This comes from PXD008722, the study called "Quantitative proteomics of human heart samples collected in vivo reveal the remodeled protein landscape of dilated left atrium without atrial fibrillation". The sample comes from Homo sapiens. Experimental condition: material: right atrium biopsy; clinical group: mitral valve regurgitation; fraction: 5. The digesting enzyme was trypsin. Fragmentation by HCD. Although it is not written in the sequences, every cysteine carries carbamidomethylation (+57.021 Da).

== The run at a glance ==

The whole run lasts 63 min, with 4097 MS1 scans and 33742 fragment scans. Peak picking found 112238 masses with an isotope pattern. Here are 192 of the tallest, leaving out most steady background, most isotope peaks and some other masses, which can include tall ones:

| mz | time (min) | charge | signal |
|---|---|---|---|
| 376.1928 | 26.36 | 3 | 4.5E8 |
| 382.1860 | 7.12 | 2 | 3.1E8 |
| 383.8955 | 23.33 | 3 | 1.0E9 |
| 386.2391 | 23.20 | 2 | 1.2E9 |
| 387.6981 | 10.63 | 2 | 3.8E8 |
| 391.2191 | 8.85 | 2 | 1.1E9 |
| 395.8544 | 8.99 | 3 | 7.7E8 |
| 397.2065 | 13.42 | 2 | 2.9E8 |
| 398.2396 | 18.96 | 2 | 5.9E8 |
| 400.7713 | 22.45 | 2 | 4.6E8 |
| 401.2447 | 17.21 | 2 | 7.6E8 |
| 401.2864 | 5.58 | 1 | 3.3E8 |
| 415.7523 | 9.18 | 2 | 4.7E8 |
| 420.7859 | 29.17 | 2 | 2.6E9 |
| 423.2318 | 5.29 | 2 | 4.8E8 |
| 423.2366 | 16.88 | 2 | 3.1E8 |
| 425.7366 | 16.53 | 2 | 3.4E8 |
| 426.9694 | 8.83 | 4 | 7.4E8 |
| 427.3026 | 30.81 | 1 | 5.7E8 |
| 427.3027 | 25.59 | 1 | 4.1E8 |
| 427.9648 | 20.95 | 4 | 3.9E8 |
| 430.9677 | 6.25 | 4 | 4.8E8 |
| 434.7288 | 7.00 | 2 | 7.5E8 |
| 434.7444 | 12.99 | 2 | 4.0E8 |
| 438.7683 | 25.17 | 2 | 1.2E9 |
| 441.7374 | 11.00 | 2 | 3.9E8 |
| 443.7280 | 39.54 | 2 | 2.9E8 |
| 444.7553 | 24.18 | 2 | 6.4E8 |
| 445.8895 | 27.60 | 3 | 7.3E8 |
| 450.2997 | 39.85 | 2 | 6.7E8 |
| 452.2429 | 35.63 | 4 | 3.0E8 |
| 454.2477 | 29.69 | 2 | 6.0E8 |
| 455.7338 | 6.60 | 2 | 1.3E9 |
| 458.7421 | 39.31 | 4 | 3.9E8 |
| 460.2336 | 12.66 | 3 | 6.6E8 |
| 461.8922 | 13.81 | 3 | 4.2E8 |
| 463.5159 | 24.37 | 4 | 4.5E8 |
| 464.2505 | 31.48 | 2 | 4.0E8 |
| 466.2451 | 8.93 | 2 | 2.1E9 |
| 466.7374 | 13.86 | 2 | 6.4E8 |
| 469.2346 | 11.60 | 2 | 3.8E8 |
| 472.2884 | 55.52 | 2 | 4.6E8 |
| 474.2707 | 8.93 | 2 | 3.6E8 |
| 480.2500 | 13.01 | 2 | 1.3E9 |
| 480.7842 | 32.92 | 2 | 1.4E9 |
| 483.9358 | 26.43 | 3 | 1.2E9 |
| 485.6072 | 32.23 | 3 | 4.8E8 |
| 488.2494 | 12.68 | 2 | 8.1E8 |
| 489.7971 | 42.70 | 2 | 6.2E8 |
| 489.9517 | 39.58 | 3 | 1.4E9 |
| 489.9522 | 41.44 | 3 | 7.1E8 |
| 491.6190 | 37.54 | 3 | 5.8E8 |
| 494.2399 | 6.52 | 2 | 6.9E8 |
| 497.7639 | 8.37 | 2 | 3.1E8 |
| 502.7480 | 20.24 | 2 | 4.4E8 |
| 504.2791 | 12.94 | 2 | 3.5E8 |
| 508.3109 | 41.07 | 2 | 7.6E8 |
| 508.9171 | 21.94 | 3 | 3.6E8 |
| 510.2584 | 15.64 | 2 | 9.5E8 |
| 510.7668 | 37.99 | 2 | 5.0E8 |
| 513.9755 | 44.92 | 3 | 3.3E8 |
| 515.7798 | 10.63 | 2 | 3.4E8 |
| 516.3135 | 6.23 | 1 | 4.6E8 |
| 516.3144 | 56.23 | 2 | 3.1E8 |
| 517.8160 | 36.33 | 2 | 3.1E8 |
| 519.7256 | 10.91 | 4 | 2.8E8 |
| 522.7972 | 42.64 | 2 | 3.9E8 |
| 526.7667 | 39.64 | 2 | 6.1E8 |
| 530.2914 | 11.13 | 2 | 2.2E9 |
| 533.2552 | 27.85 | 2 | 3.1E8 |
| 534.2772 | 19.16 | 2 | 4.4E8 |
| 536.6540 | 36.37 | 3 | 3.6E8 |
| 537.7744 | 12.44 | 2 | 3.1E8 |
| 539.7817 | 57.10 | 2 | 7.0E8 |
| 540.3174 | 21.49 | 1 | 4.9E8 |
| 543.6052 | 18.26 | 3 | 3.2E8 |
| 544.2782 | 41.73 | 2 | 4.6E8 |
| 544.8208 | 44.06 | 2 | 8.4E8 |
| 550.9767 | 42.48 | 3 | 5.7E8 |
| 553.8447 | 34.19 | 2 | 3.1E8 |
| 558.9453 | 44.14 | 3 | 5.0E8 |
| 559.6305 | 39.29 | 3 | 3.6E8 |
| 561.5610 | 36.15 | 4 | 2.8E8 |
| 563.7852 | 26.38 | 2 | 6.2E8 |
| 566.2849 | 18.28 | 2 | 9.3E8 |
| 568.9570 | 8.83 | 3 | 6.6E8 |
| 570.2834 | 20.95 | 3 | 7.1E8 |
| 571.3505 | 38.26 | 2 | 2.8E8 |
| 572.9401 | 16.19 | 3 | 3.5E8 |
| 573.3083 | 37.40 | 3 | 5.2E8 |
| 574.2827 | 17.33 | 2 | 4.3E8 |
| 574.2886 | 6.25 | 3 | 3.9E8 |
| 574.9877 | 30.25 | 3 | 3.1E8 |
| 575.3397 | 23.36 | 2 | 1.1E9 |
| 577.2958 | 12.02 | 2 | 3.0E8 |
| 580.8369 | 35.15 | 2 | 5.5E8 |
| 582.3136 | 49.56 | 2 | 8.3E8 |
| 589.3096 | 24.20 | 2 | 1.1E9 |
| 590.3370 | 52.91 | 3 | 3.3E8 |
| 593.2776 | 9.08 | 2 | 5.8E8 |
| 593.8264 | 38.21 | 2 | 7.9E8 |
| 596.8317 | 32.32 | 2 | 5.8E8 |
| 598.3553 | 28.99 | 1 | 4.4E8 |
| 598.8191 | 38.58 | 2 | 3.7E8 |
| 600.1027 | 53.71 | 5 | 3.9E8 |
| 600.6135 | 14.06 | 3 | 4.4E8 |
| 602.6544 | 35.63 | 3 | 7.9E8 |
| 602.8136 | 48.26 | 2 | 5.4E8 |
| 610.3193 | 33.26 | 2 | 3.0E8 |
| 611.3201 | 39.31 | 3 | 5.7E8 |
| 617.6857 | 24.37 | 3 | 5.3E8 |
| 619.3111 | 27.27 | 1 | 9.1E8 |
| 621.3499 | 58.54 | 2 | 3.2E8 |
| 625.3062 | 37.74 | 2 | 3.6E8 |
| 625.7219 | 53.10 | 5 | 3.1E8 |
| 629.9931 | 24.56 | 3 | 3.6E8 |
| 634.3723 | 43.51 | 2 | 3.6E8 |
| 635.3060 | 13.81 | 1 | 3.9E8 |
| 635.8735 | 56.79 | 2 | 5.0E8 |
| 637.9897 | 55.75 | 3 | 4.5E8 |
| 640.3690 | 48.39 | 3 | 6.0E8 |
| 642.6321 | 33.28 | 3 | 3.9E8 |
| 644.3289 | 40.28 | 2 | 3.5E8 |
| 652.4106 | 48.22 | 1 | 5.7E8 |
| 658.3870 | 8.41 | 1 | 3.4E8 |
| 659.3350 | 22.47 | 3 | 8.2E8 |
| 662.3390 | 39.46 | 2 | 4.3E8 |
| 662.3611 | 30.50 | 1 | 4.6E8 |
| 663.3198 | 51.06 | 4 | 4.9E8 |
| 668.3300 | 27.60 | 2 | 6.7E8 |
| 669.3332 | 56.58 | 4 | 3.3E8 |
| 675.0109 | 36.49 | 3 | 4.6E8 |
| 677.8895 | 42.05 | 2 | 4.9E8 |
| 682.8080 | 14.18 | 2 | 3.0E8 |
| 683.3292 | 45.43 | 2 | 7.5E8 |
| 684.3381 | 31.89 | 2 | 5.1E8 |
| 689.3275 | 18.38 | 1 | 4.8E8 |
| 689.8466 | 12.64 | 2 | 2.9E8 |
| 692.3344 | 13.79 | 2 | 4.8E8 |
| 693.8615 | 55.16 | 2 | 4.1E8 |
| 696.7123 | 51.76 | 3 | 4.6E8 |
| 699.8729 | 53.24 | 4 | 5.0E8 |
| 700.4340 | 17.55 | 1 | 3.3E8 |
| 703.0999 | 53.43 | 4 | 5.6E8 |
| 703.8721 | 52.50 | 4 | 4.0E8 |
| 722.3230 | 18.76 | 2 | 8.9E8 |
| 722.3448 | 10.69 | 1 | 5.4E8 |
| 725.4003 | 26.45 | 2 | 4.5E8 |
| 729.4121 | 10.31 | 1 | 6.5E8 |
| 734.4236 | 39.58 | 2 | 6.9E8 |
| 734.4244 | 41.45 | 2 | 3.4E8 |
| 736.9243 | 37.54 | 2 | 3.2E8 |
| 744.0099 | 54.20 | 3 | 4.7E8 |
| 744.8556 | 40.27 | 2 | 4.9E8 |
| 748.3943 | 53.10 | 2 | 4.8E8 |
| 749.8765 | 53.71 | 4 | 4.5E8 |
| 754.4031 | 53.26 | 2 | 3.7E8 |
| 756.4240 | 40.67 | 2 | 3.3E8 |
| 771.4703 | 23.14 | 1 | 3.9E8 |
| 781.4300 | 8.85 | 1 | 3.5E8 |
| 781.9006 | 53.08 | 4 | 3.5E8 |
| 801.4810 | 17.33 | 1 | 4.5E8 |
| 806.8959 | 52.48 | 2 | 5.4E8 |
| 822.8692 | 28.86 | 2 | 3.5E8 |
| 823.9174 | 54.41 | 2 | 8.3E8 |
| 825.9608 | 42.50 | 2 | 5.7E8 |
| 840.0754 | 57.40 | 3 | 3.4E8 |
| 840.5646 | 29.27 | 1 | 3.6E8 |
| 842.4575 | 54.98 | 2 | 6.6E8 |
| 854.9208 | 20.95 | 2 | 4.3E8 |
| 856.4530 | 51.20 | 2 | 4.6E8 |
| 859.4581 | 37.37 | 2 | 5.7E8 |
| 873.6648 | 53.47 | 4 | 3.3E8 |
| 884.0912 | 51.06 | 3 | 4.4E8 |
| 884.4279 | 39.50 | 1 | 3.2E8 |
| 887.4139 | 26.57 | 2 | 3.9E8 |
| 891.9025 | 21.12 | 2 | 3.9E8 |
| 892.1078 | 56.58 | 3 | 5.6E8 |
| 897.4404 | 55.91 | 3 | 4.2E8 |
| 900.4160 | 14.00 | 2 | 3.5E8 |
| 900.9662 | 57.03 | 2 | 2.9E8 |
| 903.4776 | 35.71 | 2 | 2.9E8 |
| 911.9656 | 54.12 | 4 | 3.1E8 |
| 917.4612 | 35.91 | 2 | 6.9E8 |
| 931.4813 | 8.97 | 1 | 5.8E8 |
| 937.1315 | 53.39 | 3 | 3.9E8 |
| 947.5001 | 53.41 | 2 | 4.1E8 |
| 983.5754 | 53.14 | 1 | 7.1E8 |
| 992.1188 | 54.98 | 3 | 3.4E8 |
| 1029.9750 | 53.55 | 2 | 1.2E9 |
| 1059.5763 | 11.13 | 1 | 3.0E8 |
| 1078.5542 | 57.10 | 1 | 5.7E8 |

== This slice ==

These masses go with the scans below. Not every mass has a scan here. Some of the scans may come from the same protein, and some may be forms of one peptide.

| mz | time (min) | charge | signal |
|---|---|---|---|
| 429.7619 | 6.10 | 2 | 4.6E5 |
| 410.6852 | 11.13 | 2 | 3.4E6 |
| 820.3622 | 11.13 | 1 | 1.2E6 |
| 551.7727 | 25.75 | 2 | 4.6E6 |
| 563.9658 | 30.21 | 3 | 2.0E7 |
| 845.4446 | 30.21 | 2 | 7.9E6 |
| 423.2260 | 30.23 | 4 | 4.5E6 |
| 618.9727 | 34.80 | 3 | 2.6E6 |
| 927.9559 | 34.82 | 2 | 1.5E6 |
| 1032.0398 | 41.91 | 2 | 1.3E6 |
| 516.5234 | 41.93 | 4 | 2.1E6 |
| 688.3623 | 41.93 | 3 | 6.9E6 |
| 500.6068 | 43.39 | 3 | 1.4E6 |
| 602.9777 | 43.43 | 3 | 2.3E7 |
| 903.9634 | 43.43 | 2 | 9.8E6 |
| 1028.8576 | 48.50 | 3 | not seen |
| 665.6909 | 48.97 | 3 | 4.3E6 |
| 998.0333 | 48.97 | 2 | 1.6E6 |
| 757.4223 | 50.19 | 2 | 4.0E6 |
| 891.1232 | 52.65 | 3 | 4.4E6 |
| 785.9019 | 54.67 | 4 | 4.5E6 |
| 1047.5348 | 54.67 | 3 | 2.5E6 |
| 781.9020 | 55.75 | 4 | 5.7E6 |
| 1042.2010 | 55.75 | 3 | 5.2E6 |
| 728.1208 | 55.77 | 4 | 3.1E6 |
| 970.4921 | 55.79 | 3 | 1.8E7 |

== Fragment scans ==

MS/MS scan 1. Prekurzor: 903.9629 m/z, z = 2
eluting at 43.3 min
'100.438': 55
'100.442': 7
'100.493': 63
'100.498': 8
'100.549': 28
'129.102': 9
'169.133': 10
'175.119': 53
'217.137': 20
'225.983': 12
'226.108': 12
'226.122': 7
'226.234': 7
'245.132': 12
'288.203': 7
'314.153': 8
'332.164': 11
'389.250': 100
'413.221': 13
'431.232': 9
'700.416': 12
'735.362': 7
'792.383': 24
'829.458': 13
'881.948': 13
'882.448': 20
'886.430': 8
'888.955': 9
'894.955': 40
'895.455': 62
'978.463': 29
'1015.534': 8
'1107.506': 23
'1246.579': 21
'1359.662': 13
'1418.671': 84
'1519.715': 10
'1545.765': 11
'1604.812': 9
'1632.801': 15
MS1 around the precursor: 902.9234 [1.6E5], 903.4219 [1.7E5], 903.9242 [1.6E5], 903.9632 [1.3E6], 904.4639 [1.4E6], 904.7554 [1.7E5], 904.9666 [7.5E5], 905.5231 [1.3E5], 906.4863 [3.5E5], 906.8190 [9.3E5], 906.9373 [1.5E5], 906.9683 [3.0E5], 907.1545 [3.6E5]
Peak annotations: 175.12 -> y1 +R | 288.20 -> y2 +L | 389.25 -> y3 +T | 735.36 -> y7 | 792.38 -> y8 +G | 978.46 -> y9 +W | 1107.51 -> y10 +E | 245.13 -> b2 +IM | 332.16 -> b3 +S | 431.23 -> b4 +V | 700.42 -> b6 +IR | 829.46 -> b7 +E | 1015.53 -> b8 +W | 1418.67 -> b13 | 1519.72 -> b14 +T | 1632.80 -> b15 +L | 1246.58 -> y11-17 | 1359.66 -> y12-17 | 1545.77 -> y14-17 | 314.15 -> b3-18 | 413.22 -> b4-18 | 217.14 -> a2 | 1604.81 -> a15 | 894.96 -> precursor-18^2 | 895.46 -> precursor-17^2
Ranking:
  IMSVIREWGSGSDTLR: secure
Protein: Sarcoplasmic/endoplasmic reticulum calcium ATPase 2 (ATP2A2, P16615)

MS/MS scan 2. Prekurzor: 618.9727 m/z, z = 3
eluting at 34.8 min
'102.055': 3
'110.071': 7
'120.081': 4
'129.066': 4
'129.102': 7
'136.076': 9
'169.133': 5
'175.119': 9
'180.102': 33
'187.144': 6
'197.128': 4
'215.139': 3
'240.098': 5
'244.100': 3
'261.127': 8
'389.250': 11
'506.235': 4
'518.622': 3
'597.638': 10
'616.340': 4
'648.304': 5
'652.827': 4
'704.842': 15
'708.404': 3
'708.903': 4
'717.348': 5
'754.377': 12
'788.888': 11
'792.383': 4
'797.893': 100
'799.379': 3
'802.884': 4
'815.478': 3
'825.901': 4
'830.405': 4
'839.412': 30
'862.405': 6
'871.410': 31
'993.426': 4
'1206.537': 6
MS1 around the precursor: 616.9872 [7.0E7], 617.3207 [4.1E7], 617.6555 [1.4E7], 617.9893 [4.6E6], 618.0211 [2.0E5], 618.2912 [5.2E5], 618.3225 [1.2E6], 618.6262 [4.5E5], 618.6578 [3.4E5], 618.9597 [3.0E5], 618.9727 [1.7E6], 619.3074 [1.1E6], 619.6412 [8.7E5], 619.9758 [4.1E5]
Relative to scan 1, this peptide measures about 47.99 Da heavier. Recurring here: that scan's y1, y3 and y8.
Peak annotations: 175.12 -> y1 +R | 389.25 -> y3 +TL | 792.38 -> y8 | 648.30 -> y11^2 +REW[+31.9898] | 704.84 -> y12^2 +I | 754.38 -> y13^2 +V | 797.89 -> y14^2 +S | 871.41 -> y15^2 +M[+15.9949] | 261.13 -> b2 +IM[+15.9949] | 717.35 -> y7-18 | 993.43 -> y9-17 | 788.89 -> y14-18^2 | 839.41 -> y15-64^2 | 862.41 -> y15-18^2 | 197.13 -> b2-64 | 597.64 -> precursor-64^3 | 187.14 -> internal TL-28 | 215.14 -> internal TL | 102.06 -> E immonium
Ranking:
  IM[+15.9949]SVIREW[+31.9898]GSGSDTLR: probable
Protein: Sarcoplasmic/endoplasmic reticulum calcium ATPase 2 (ATP2A2, P16615)

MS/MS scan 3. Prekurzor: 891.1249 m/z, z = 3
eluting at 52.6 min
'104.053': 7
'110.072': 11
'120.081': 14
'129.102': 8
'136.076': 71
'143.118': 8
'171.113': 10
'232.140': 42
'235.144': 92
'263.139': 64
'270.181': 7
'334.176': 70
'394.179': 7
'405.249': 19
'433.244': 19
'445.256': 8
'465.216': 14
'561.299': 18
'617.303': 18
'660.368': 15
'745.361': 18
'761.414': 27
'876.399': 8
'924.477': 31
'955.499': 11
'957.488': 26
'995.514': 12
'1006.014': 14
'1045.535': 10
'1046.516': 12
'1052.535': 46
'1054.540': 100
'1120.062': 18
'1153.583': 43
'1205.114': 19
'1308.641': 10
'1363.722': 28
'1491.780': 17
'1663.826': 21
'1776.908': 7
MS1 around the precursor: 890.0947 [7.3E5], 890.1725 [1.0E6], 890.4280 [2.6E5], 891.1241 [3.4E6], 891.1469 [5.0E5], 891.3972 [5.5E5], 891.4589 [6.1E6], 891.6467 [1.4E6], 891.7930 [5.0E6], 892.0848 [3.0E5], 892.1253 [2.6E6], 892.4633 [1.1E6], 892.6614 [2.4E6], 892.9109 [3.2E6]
Peak annotations: 232.14 -> y2 +GR | 561.30 -> y5 +TLD | 660.37 -> y6 +V | 761.41 -> y7 +T | 924.48 -> y8 +Y | 995.51 -> y9 +A | 1052.54 -> y10 +G | 1153.58 -> y11 +T | 1363.72 -> y13 +PL | 1491.78 -> y14 +Q | 1663.83 -> y16 +GD | 1776.91 -> y17 +I | 957.49 -> y18^2 +H | 1006.01 -> y19^2 +P | 1054.54 -> y20^2 +P | 1120.06 -> y21^2 +M | 1205.11 -> y23^2 +AV | 263.14 -> b2 +YV | 334.18 -> b3 +A | 433.24 -> b4 +V | 1308.64 -> b12 | 1045.54 -> y20-18^2 | 235.14 -> a2 | 405.25 -> a4 | 143.12 -> internal VA-28 | 171.11 -> internal VA | 270.18 -> internal VAV | 445.26 -> internal PPHI | 617.30 -> internal PPHIGD | 104.05 -> M immonium | 110.07 -> H immonium | 136.08 -> Y immonium
Ranking:
  YVAVMPPHIGDQPLTGAYTVTLDGR: secure
Protein: Flavin reductase (NADPH) (BLVRB, P30043)

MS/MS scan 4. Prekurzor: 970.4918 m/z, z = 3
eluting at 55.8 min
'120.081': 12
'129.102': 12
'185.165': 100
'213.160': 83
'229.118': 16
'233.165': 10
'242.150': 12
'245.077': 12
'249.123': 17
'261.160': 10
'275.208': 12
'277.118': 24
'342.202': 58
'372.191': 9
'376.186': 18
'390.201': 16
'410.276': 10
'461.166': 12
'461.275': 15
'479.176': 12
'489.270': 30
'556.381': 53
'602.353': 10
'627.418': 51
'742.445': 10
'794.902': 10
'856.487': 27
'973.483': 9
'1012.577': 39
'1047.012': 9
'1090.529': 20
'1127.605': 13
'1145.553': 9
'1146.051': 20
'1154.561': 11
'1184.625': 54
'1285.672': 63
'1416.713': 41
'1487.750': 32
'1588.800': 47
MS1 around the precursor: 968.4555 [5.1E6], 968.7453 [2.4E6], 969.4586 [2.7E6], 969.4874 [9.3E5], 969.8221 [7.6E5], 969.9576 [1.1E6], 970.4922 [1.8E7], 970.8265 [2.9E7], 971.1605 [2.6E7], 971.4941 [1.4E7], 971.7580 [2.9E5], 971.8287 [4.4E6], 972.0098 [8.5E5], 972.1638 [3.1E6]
Peak annotations: 275.21 -> y2 +KK | 556.38 -> y5 +PAL | 627.42 -> y6 +A | 742.45 -> y7 +D | 856.49 -> y8 +N | 1012.58 -> y10 +GV | 1127.61 -> y11 +D | 1184.63 -> y12 +G | 1285.67 -> y13 +T | 1416.71 -> y14 +M | 1487.75 -> y15 +A | 1588.80 -> y16 +T | 794.90 -> y16^2 | 973.48 -> y19^2 +DEI | 1047.01 -> y20^2 +F | 1090.53 -> y21^2 +S | 1154.56 -> y22^2 +Q | 213.16 -> b2 +IV | 342.20 -> b3 +E | 489.27 -> b4 +F | 602.35 -> b5 +L | 129.10 -> y1-18 | 1145.55 -> y22-18^2 | 1146.05 -> y22-17^2 | 185.17 -> a2 | 461.28 -> a4 | 229.12 -> internal VE | 233.17 -> internal FL-28 | 242.15 -> internal LQ | 245.08 -> internal DE | 249.12 -> internal EF-28 | 261.16 -> internal FL | 277.12 -> internal EF | 372.19 -> internal EFL-18 | 376.19 -> internal VEF | 390.20 -> internal EFL | 410.28 -> internal PALK | 479.18 -> internal SFDE | 120.08 -> F immonium
Ranking:
  IVEFLQSFDEITAMTGDGVNDAPALKK: secure
Protein: Sarcoplasmic/endoplasmic reticulum calcium ATPase 2 (ATP2A2, P16615)

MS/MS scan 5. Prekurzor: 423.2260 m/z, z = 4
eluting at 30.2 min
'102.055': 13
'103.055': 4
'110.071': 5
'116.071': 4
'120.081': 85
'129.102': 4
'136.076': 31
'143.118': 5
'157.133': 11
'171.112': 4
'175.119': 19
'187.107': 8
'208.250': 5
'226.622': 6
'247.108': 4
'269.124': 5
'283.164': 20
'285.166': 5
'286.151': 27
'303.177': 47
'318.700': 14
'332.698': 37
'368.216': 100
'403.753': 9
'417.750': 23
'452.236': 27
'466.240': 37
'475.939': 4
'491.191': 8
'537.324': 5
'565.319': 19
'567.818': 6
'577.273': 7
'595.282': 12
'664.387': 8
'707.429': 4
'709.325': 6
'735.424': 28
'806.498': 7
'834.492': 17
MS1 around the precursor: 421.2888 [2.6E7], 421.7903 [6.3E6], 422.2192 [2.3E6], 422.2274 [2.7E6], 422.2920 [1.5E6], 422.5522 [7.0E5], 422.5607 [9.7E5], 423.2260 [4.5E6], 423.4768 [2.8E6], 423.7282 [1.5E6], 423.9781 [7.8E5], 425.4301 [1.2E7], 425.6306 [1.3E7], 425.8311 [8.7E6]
Peak annotations: 175.12 -> y1 +R | 303.18 -> y2 +Q | 466.24 -> y3 +Y | 595.28 -> y4 +E | 709.33 -> y5 +N | 452.24 -> b4 | 226.62 -> b4^2 | 565.32 -> b5 +L | 283.16 -> b5^2 | 664.39 -> b6 +V | 332.70 -> b6^2 | 735.42 -> b7 +A | 368.22 -> b7^2 | 834.49 -> b8 +V | 417.75 -> b8^2 | 285.17 -> y2-18 | 286.15 -> y2-17 | 577.27 -> y4-18 | 537.32 -> a5 | 707.43 -> a7 | 806.50 -> a8 | 143.12 -> internal VA-28 | 171.11 -> internal VA | 102.06 -> E immonium | 110.07 -> H immonium | 120.08 -> F immonium | 136.08 -> Y immonium
Ranking:
  SRAHLVAVFNEYQR: secure
Protein: Annexin A11 (ANXA11, P50995)

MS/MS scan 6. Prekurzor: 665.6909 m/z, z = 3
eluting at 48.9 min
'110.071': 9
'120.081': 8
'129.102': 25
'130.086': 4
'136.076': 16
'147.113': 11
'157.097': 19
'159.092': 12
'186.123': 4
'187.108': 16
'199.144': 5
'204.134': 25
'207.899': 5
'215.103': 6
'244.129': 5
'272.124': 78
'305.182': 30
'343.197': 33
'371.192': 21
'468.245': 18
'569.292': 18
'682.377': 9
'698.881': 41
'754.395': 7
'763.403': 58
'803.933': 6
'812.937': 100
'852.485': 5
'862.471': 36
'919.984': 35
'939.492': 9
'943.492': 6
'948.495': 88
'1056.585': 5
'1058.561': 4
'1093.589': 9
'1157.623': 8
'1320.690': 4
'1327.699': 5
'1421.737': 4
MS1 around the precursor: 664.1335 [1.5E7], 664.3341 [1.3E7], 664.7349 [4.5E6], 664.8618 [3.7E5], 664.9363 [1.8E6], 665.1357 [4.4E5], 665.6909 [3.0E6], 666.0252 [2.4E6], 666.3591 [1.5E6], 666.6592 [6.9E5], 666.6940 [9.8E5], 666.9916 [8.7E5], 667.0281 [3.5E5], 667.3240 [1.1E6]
Peak annotations: 147.11 -> y1 +K | 204.13 -> y2 +G | 305.18 -> y3 +T | 468.25 -> y4 +Y | 569.29 -> y5 +T | 682.38 -> y6 +L | 852.49 -> y8 +GL | 1093.59 -> y11 +GPS | 698.88 -> y13^2 +FR | 763.40 -> y14^2 +E | 812.94 -> y15^2 +V | 862.47 -> y16^2 +V | 919.98 -> y17^2 +D | 948.50 -> y18^2 +G | 157.10 -> b2 +VG | 272.12 -> b3 +D | 371.19 -> b4 +V | 130.09 -> y1-17 | 186.12 -> y2-18 | 187.11 -> y2-17 | 754.40 -> y14-18^2 | 803.93 -> y15-18^2 | 939.49 -> y18-18^2 | 129.10 -> a2 | 244.13 -> a3 | 343.20 -> a4 | 199.14 -> internal VV | 215.10 -> internal DV | 120.08 -> F immonium | 136.08 -> Y immonium
Ranking:
  VGDVVEFRGPSGLLTYTGK: secure
Protein: NADH-cytochrome b5 reductase 1 (CYB5R1, Q9UHQ9)

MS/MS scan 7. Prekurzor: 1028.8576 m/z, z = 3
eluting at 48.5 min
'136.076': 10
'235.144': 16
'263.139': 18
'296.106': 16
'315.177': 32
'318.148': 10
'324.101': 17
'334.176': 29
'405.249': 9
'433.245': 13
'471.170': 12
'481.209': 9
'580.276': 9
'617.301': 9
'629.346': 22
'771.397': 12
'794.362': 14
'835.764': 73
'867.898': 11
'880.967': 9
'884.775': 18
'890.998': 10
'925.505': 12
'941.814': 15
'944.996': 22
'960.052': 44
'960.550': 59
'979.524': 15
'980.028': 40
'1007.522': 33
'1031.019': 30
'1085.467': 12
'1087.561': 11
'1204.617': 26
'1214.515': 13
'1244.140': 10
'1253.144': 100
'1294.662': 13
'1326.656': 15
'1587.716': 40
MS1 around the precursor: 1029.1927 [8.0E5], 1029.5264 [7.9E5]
Relative to scan 3, the neutral mass is about 413.20 Da heavier. The peaks in common include that scan's b2, b3 and b4. Moved by the same mass, divided by the ion's charge: scan 3's y21^2 to 1326.66 (y25^2 here).
Peak annotations: 629.35 -> y6 | 315.18 -> y6^2 | 880.97 -> y17^2 | 945.00 -> y18^2 +Q | 1031.02 -> y20^2 +GD | 1087.56 -> y21^2 +I | 1204.62 -> y23^2 +PH | 1253.14 -> y24^2 +P | 1326.66 -> y25^2 +M[+15.9949] | 263.14 -> b2 +YV | 334.18 -> b3 +A | 433.25 -> b4 +V | 580.28 -> b5 +M[+15.9949] | 1244.14 -> y24-18^2 | 1294.66 -> y25-64^2 | 235.14 -> a2 | 405.25 -> a4 | 1007.52 -> precursor-64^3 | 318.15 -> internal AVM[+15.9949] | 617.30 -> internal PPHIGD | 136.08 -> Y immonium
Ranking:
  YVAVM[+15.9949]PPHIGDQPLTGAYTVTLDGRGPSR: probable
Protein: Flavin reductase (NADPH) (BLVRB, P30043)

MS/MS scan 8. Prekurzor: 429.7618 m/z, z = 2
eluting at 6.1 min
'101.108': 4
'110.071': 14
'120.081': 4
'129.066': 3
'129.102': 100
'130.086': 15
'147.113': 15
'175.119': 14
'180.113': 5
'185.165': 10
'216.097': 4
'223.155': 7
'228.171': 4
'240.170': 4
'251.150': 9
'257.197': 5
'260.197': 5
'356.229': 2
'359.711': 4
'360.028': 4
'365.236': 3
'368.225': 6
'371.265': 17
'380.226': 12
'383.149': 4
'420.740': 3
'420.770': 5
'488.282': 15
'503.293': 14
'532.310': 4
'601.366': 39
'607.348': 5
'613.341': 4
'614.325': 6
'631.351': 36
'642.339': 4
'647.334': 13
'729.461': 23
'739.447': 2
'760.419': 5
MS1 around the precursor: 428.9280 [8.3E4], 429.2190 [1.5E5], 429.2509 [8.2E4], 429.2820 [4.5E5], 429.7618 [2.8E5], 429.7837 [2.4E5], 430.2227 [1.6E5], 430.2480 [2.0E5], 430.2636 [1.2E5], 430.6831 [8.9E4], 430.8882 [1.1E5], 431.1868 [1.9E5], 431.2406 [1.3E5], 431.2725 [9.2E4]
Peak annotations: 175.12 -> y1 +R | 503.29 -> y4 +LTN | 631.35 -> y5 +Q | 380.23 -> y6^2 +K | 228.17 -> b2 +VK | 356.23 -> b3 +Q | 613.34 -> y5-18 | 614.33 -> y5-17 | 101.11 -> K immonium
Ranking:
  VKQLTNR: uncertain
  KVQTQVR: outside chance
  VKQGTGLR: outside chance

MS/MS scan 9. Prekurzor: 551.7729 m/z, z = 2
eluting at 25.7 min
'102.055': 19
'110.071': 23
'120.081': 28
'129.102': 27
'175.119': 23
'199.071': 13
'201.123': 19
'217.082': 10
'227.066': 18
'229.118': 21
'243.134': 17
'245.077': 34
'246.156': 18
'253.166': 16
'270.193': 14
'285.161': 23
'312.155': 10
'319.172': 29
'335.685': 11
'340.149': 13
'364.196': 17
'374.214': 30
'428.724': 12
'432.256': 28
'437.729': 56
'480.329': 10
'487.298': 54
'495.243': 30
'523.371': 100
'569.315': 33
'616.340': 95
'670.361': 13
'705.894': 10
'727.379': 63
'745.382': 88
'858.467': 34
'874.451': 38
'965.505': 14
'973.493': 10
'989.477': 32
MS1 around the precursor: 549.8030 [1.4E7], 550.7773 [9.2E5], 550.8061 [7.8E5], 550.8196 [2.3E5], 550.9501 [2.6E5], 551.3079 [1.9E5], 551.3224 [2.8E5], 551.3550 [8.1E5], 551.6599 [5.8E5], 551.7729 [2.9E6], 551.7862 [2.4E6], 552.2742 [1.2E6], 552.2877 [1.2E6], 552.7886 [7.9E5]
Peak annotations: 175.12 -> y1 +R | 246.16 -> y2 +A | 374.21 -> y3 +Q | 487.30 -> y4 +L | 616.34 -> y5 +E | 745.38 -> y6 +E | 858.47 -> y7 +L | 973.49 -> y8 +D | 245.08 -> b2 +ED | 727.38 -> y6-18 | 227.07 -> b2-18 | 340.15 -> b3-18 | 102.06 -> a1 | 217.08 -> a2 | 243.13 -> internal LE
Ranking:
  EDLEELQAR: secure
Protein: NADH-cytochrome b5 reductase 1 (CYB5R1, Q9UHQ9)
Likely co-fragmented peptide: IDFGTHISGR, 2+, precursor 551.79. Ions: 229.12 -> b2 | 319.17 -> y3 | 432.26 -> y4 | 569.32 -> y5 | 670.36 -> y6 | 874.45 -> y8 | 989.48 -> y9

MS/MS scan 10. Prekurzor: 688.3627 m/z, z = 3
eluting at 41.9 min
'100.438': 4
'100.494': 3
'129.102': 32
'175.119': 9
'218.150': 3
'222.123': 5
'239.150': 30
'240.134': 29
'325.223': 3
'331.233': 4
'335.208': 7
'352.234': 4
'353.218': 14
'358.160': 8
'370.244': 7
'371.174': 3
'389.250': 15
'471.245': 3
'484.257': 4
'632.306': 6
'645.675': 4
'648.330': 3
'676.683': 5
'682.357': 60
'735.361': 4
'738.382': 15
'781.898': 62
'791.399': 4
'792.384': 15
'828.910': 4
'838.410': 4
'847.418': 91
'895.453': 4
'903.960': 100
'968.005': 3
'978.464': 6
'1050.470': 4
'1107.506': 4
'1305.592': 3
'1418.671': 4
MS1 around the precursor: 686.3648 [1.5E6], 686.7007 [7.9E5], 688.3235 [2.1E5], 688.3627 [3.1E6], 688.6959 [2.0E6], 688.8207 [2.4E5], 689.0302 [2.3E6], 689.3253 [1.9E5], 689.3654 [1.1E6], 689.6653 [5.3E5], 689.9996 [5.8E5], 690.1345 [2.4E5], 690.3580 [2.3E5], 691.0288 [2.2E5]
Against scan 1, this peptide measures about 256.16 Da heavier. Recurring here: scan 1's y1, y3, y7, y8, y9 and y10.
Peak annotations: 175.12 -> y1 +R | 389.25 -> y3 +TL | 648.33 -> y6 +GSD | 735.36 -> y7 +S | 792.38 -> y8 +G | 978.46 -> y9 +W | 1107.51 -> y10 +E | 632.31 -> y11^2 +R | 738.38 -> y13^2 +VI | 781.90 -> y14^2 +S | 847.42 -> y15^2 +M | 903.96 -> y16^2 +I | 968.01 -> y17^2 +K | 645.68 -> y17^3 | 370.24 -> b3 +QKI | 838.41 -> y15-18^2 | 895.45 -> y16-17^2 | 239.15 -> b2-18 | 240.13 -> b2-17 | 352.23 -> b3-18 | 353.22 -> b3-17 | 484.26 -> b4-17 | 828.91 -> b15-18^2 | 682.36 -> precursor-18^3
Ranking:
  QKIMSVIREWGSGSDTLR: secure
Protein: Sarcoplasmic/endoplasmic reticulum calcium ATPase 2 (ATP2A2, P16615)

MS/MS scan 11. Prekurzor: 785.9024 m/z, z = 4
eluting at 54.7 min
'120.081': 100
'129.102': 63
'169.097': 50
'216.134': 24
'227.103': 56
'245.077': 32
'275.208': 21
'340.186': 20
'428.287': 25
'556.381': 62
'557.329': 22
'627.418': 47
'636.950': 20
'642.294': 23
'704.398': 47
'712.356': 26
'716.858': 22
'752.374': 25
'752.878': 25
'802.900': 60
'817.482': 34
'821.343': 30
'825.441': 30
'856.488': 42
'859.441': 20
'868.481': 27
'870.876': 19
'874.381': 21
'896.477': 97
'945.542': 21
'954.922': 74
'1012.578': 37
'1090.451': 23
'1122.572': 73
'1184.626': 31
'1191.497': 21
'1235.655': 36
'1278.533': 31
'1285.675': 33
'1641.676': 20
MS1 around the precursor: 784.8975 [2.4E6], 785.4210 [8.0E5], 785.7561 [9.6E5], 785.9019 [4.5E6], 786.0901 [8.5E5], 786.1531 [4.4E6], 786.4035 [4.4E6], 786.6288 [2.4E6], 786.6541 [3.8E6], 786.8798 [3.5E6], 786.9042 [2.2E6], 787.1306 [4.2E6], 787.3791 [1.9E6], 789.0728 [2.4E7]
Relative to scan 4, the neutral mass is about 231.13 Da heavier. Recurring here: that scan's y2, y5, y6, y8, y10, y12 and y13.
Peak annotations: 275.21 -> y2 +KK | 556.38 -> y5 +PAL | 627.42 -> y6 +A | 856.49 -> y8 +ND | 1012.58 -> y10 +GV | 1184.63 -> y12 +GD | 1285.68 -> y13 +T | 716.86 -> y14^2 +M[+15.9949] | 752.37 -> y15^2 +A | 802.90 -> y16^2 +T | 859.44 -> y17^2 +I | 216.13 -> b2 +SK | 428.29 -> b4 +IV | 557.33 -> b5 +E | 704.40 -> b6 +F | 817.48 -> b7 +L | 945.54 -> b8 +Q | 712.36 -> b12^2 | 129.10 -> y1-18 | 169.10 -> internal AP | 245.08 -> internal DE | 120.08 -> F immonium | 752.88 -> y15^2+i
Ranking:
  SKIVEFLQSFDEITAM[+15.9949]TGDGVNDAPALKK: secure
Protein: Sarcoplasmic/endoplasmic reticulum calcium ATPase 2 (ATP2A2, P16615)
Likely co-fragmented peptide: FRFNFLAPELPAVSEFSTSETMGHSADR, 4+, precursor 786.63. Ions: 642.29 -> y6 | 825.44 -> b6 | 874.38 -> y8 | 896.48 -> b7 | 1090.45 -> y10 | 1122.57 -> b9 | 1191.50 -> y11 | 1235.66 -> b10 | 1278.53 -> y12 | 1641.68 -> y15

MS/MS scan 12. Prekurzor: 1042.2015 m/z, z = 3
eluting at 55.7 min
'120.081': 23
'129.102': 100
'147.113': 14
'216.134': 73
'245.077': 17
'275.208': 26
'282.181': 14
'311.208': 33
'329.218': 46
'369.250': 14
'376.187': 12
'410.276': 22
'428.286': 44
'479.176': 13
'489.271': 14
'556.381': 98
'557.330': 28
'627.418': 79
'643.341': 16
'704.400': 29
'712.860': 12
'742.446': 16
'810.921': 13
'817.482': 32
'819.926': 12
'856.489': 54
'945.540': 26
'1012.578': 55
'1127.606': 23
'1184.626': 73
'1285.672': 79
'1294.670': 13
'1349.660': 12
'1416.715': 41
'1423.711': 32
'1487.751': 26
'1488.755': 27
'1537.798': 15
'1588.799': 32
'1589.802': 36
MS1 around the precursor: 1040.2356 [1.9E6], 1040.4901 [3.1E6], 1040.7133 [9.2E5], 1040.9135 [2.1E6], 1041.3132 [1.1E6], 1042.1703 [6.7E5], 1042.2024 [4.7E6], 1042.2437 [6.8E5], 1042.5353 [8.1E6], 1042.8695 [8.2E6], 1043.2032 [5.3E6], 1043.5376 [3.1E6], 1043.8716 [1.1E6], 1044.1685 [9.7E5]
Relative to scan 11, this peptide measures about 16.00 Da lighter. Recurring here: scan 11's b8, y2, y5, y6, y8, y10, y12 and y13.
Peak annotations: 147.11 -> y1 +K | 275.21 -> y2 +K | 556.38 -> y5 +PAL | 627.42 -> y6 +A | 742.45 -> y7 +D | 856.49 -> y8 +N | 1012.58 -> y10 +GV | 1127.61 -> y11 +D | 1184.63 -> y12 +G | 1285.67 -> y13 +T | 643.34 -> y13^2 | 1416.72 -> y14 +M | 1487.75 -> y15 +A | 1588.80 -> y16 +T | 216.13 -> b2 +SK | 329.22 -> b3 +I | 428.29 -> b4 +V | 557.33 -> b5 +E | 704.40 -> b6 +F | 817.48 -> b7 +L | 945.54 -> b8 +Q | 1294.67 -> b11 +SFD | 1423.71 -> b12 +E | 129.10 -> y1-18 | 311.21 -> b3-18 | 410.28 -> b4-18 | 245.08 -> internal DE | 282.18 -> internal PAL | 376.19 -> internal VEF | 479.18 -> internal SFDE | 489.27 -> internal IVEF | 120.08 -> F immonium | 1488.76 -> y15+i | 1589.80 -> y16+i
Ranking:
  SKIVEFLQSFDEITAMTGDGVNDAPALKK: secure
Protein: Sarcoplasmic/endoplasmic reticulum calcium ATPase 2 (ATP2A2, P16615)

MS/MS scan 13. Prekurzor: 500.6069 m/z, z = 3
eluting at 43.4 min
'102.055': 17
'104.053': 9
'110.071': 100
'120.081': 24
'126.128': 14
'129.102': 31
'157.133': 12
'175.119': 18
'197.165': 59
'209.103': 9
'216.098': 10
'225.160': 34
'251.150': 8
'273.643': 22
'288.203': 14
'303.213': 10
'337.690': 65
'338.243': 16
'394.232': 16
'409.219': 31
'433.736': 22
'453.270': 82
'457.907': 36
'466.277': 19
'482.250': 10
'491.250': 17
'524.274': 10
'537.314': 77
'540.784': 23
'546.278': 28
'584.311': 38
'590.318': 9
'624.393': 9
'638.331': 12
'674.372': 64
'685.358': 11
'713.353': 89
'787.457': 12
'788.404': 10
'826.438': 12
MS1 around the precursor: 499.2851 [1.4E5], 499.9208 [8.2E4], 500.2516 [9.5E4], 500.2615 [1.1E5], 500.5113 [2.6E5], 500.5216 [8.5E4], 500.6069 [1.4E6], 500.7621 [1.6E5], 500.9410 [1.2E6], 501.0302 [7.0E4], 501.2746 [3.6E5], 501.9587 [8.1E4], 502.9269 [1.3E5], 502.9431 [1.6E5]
Peak annotations: no ion series assigned
Ranking: no confident match

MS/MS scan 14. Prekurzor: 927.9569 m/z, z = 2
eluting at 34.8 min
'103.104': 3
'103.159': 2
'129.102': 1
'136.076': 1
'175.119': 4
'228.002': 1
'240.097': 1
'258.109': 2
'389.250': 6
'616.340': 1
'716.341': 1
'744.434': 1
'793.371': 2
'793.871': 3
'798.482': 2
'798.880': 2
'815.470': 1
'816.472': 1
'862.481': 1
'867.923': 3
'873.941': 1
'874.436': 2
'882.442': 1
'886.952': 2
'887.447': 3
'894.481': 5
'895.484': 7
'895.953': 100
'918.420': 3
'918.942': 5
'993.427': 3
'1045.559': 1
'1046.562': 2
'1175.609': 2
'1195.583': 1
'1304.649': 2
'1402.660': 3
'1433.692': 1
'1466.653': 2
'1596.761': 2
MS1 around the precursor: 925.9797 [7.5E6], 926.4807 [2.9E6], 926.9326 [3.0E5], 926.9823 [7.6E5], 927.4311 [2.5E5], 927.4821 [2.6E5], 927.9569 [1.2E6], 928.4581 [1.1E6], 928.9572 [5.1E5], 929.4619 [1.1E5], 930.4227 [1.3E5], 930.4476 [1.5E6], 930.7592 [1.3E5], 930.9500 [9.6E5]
Peak annotations: 175.12 -> y1 +R | 389.25 -> y3 +TL | 1466.65 -> b13 | 993.43 -> y9-17 | 1402.66 -> b13-64 | 895.95 -> precursor-64^2 | 918.94 -> precursor-18^2
Ranking:
  IM[+15.9949]SVIREW[+31.9898]GSGSDTLR: outside chance
Protein: Sarcoplasmic/endoplasmic reticulum calcium ATPase 2 (ATP2A2, P16615), if the peptide is right

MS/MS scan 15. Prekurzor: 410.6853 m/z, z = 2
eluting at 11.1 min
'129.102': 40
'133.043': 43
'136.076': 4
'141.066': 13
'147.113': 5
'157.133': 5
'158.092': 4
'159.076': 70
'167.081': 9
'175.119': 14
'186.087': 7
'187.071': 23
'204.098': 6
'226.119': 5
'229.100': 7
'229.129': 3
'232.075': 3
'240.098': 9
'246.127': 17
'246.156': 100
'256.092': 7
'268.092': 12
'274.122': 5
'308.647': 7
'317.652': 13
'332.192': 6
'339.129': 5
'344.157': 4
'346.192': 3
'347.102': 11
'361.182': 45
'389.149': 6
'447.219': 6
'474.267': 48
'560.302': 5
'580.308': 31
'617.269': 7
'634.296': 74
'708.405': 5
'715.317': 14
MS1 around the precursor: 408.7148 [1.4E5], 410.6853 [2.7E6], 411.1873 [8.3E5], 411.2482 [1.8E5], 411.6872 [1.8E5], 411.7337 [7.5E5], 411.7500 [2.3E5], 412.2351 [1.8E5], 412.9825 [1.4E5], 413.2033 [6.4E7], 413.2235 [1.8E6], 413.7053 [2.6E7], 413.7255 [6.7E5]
Peak annotations: 175.12 -> y1 +R | 246.16 -> y2 +A | 361.18 -> y3 +N[+0.9840] | 474.27 -> y4 +L | 634.30 -> y5 +C | 317.65 -> y5^2 | 187.07 -> b2 +DA | 347.10 -> b3 +C | 158.09 -> y1-17 | 229.13 -> y2-17 | 344.16 -> y3-17 | 617.27 -> y5-17 | 159.08 -> a2 | 232.08 -> internal AC | 246.13 -> internal CL-28 | 274.12 -> internal CL | 389.15 -> internal CLN[+0.9840] | 133.04 -> C(cam) immonium
Ranking:
  DACLN[+0.9840]AR: secure
Protein: Sarcoplasmic/endoplasmic reticulum calcium ATPase 2 (ATP2A2, P16615)

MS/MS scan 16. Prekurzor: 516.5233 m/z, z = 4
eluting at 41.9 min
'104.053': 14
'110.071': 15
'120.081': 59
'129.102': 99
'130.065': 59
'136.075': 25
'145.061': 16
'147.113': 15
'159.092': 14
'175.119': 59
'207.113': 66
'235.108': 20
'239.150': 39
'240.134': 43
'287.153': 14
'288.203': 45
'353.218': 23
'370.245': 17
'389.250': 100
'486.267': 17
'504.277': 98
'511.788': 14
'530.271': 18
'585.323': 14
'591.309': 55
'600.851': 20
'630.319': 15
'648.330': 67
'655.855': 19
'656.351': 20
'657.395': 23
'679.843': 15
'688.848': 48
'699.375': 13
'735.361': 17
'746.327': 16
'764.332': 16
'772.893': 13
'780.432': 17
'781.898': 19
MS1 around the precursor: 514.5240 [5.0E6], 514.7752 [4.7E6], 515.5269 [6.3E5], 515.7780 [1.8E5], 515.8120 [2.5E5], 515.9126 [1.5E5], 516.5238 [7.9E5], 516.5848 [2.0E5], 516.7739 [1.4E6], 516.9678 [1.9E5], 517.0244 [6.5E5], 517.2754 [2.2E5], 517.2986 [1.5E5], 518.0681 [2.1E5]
Same neutral mass as scan 10, in a different charge state and at about the same time. Recurring here: that scan's b3, y1, y3, y6, y7 and y14^2.
Peak annotations: 175.12 -> y1 +R | 288.20 -> y2 +L | 389.25 -> y3 +T | 504.28 -> y4 +D | 591.31 -> y5 +S | 648.33 -> y6 +G | 735.36 -> y7 +S | 688.85 -> y12^2 | 781.90 -> y14^2 +SV | 370.25 -> b3 +QKI | 630.32 -> b17^3 | 486.27 -> y4-18 | 287.15 -> y5-18^2 | 679.84 -> y12-18^2 | 772.89 -> y14-18^2 | 239.15 -> b2-18 | 240.13 -> b2-17 | 120.08 -> b2-18^2 | 353.22 -> b3-17 | 655.86 -> b11-18^2 | 656.35 -> b11-17^2 | 699.38 -> b12-18^2 | 145.06 -> internal GS | 104.05 -> M immonium | 159.09 -> W immonium
Ranking:
  QKIMSVIREWGSGSDTLR: secure
Protein: Sarcoplasmic/endoplasmic reticulum calcium ATPase 2 (ATP2A2, P16615)

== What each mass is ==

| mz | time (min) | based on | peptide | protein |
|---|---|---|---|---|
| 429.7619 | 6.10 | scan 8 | VKQLTNR (only a guess) | - |
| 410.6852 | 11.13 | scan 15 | DACLN[+0.9840]AR | ATP2A2 |
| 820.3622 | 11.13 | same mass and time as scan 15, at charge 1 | DACLN[+0.9840]AR | ATP2A2 |
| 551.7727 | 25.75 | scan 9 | EDLEELQAR | CYB5R1 |
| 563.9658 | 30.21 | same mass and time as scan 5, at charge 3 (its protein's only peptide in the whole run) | SRAHLVAVFNEYQR | ANXA11 (rests on one peptide) |
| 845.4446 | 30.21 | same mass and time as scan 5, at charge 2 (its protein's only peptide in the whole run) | SRAHLVAVFNEYQR | ANXA11 (rests on one peptide) |
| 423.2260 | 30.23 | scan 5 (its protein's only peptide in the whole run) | SRAHLVAVFNEYQR | ANXA11 (rests on one peptide) |
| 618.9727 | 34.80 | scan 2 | IM[+15.9949]SVIREW[+31.9898]GSGSDTLR | ATP2A2 |
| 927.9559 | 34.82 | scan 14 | IM[+15.9949]SVIREW[+31.9898]GSGSDTLR (only a guess) | ATP2A2, if the peptide is right |
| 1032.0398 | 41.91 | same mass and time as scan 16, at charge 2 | QKIMSVIREWGSGSDTLR | ATP2A2 |
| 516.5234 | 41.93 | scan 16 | QKIMSVIREWGSGSDTLR | ATP2A2 |
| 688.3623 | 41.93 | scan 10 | QKIMSVIREWGSGSDTLR | ATP2A2 |
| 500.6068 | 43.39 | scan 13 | no label | - |
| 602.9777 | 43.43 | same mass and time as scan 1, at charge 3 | IMSVIREWGSGSDTLR | ATP2A2 |
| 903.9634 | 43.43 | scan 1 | IMSVIREWGSGSDTLR | ATP2A2 |
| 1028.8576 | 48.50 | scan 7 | YVAVM[+15.9949]PPHIGDQPLTGAYTVTLDGRGPSR | BLVRB |
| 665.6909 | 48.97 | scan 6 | VGDVVEFRGPSGLLTYTGK | CYB5R1 |
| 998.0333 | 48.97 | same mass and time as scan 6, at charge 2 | VGDVVEFRGPSGLLTYTGK | CYB5R1 |
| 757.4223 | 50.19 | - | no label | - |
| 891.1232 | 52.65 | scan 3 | YVAVMPPHIGDQPLTGAYTVTLDGR | BLVRB |
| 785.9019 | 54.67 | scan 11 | SKIVEFLQSFDEITAM[+15.9949]TGDGVNDAPALKK | ATP2A2 |
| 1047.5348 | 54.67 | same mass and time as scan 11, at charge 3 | SKIVEFLQSFDEITAM[+15.9949]TGDGVNDAPALKK | ATP2A2 |
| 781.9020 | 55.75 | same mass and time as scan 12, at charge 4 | SKIVEFLQSFDEITAMTGDGVNDAPALKK | ATP2A2 |
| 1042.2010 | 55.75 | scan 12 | SKIVEFLQSFDEITAMTGDGVNDAPALKK | ATP2A2 |
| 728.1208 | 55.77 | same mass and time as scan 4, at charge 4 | IVEFLQSFDEITAMTGDGVNDAPALKK | ATP2A2 |
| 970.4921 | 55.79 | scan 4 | IVEFLQSFDEITAMTGDGVNDAPALKK | ATP2A2 |

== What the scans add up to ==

- Scans 1, 2, 4, 10, 11, 12, 15 and 16: 5 peptides of Sarcoplasmic/endoplasmic reticulum calcium ATPase 2 (ATP2A2, P16615). These scans cover residues 542-559, 667-673 and 684-712 of its 1042 residues. Scan 14 may belong here too.
- Scans 3 and 7: 2 peptides of Flavin reductase (NADPH) (BLVRB, P30043). These scans cover residues 146-174 of its 206 residues.
- Scans 6 and 9: 2 peptides of NADH-cytochrome b5 reductase 1 (CYB5R1, Q9UHQ9). These scans cover residues 140-158 and 224-232 of its 305 residues.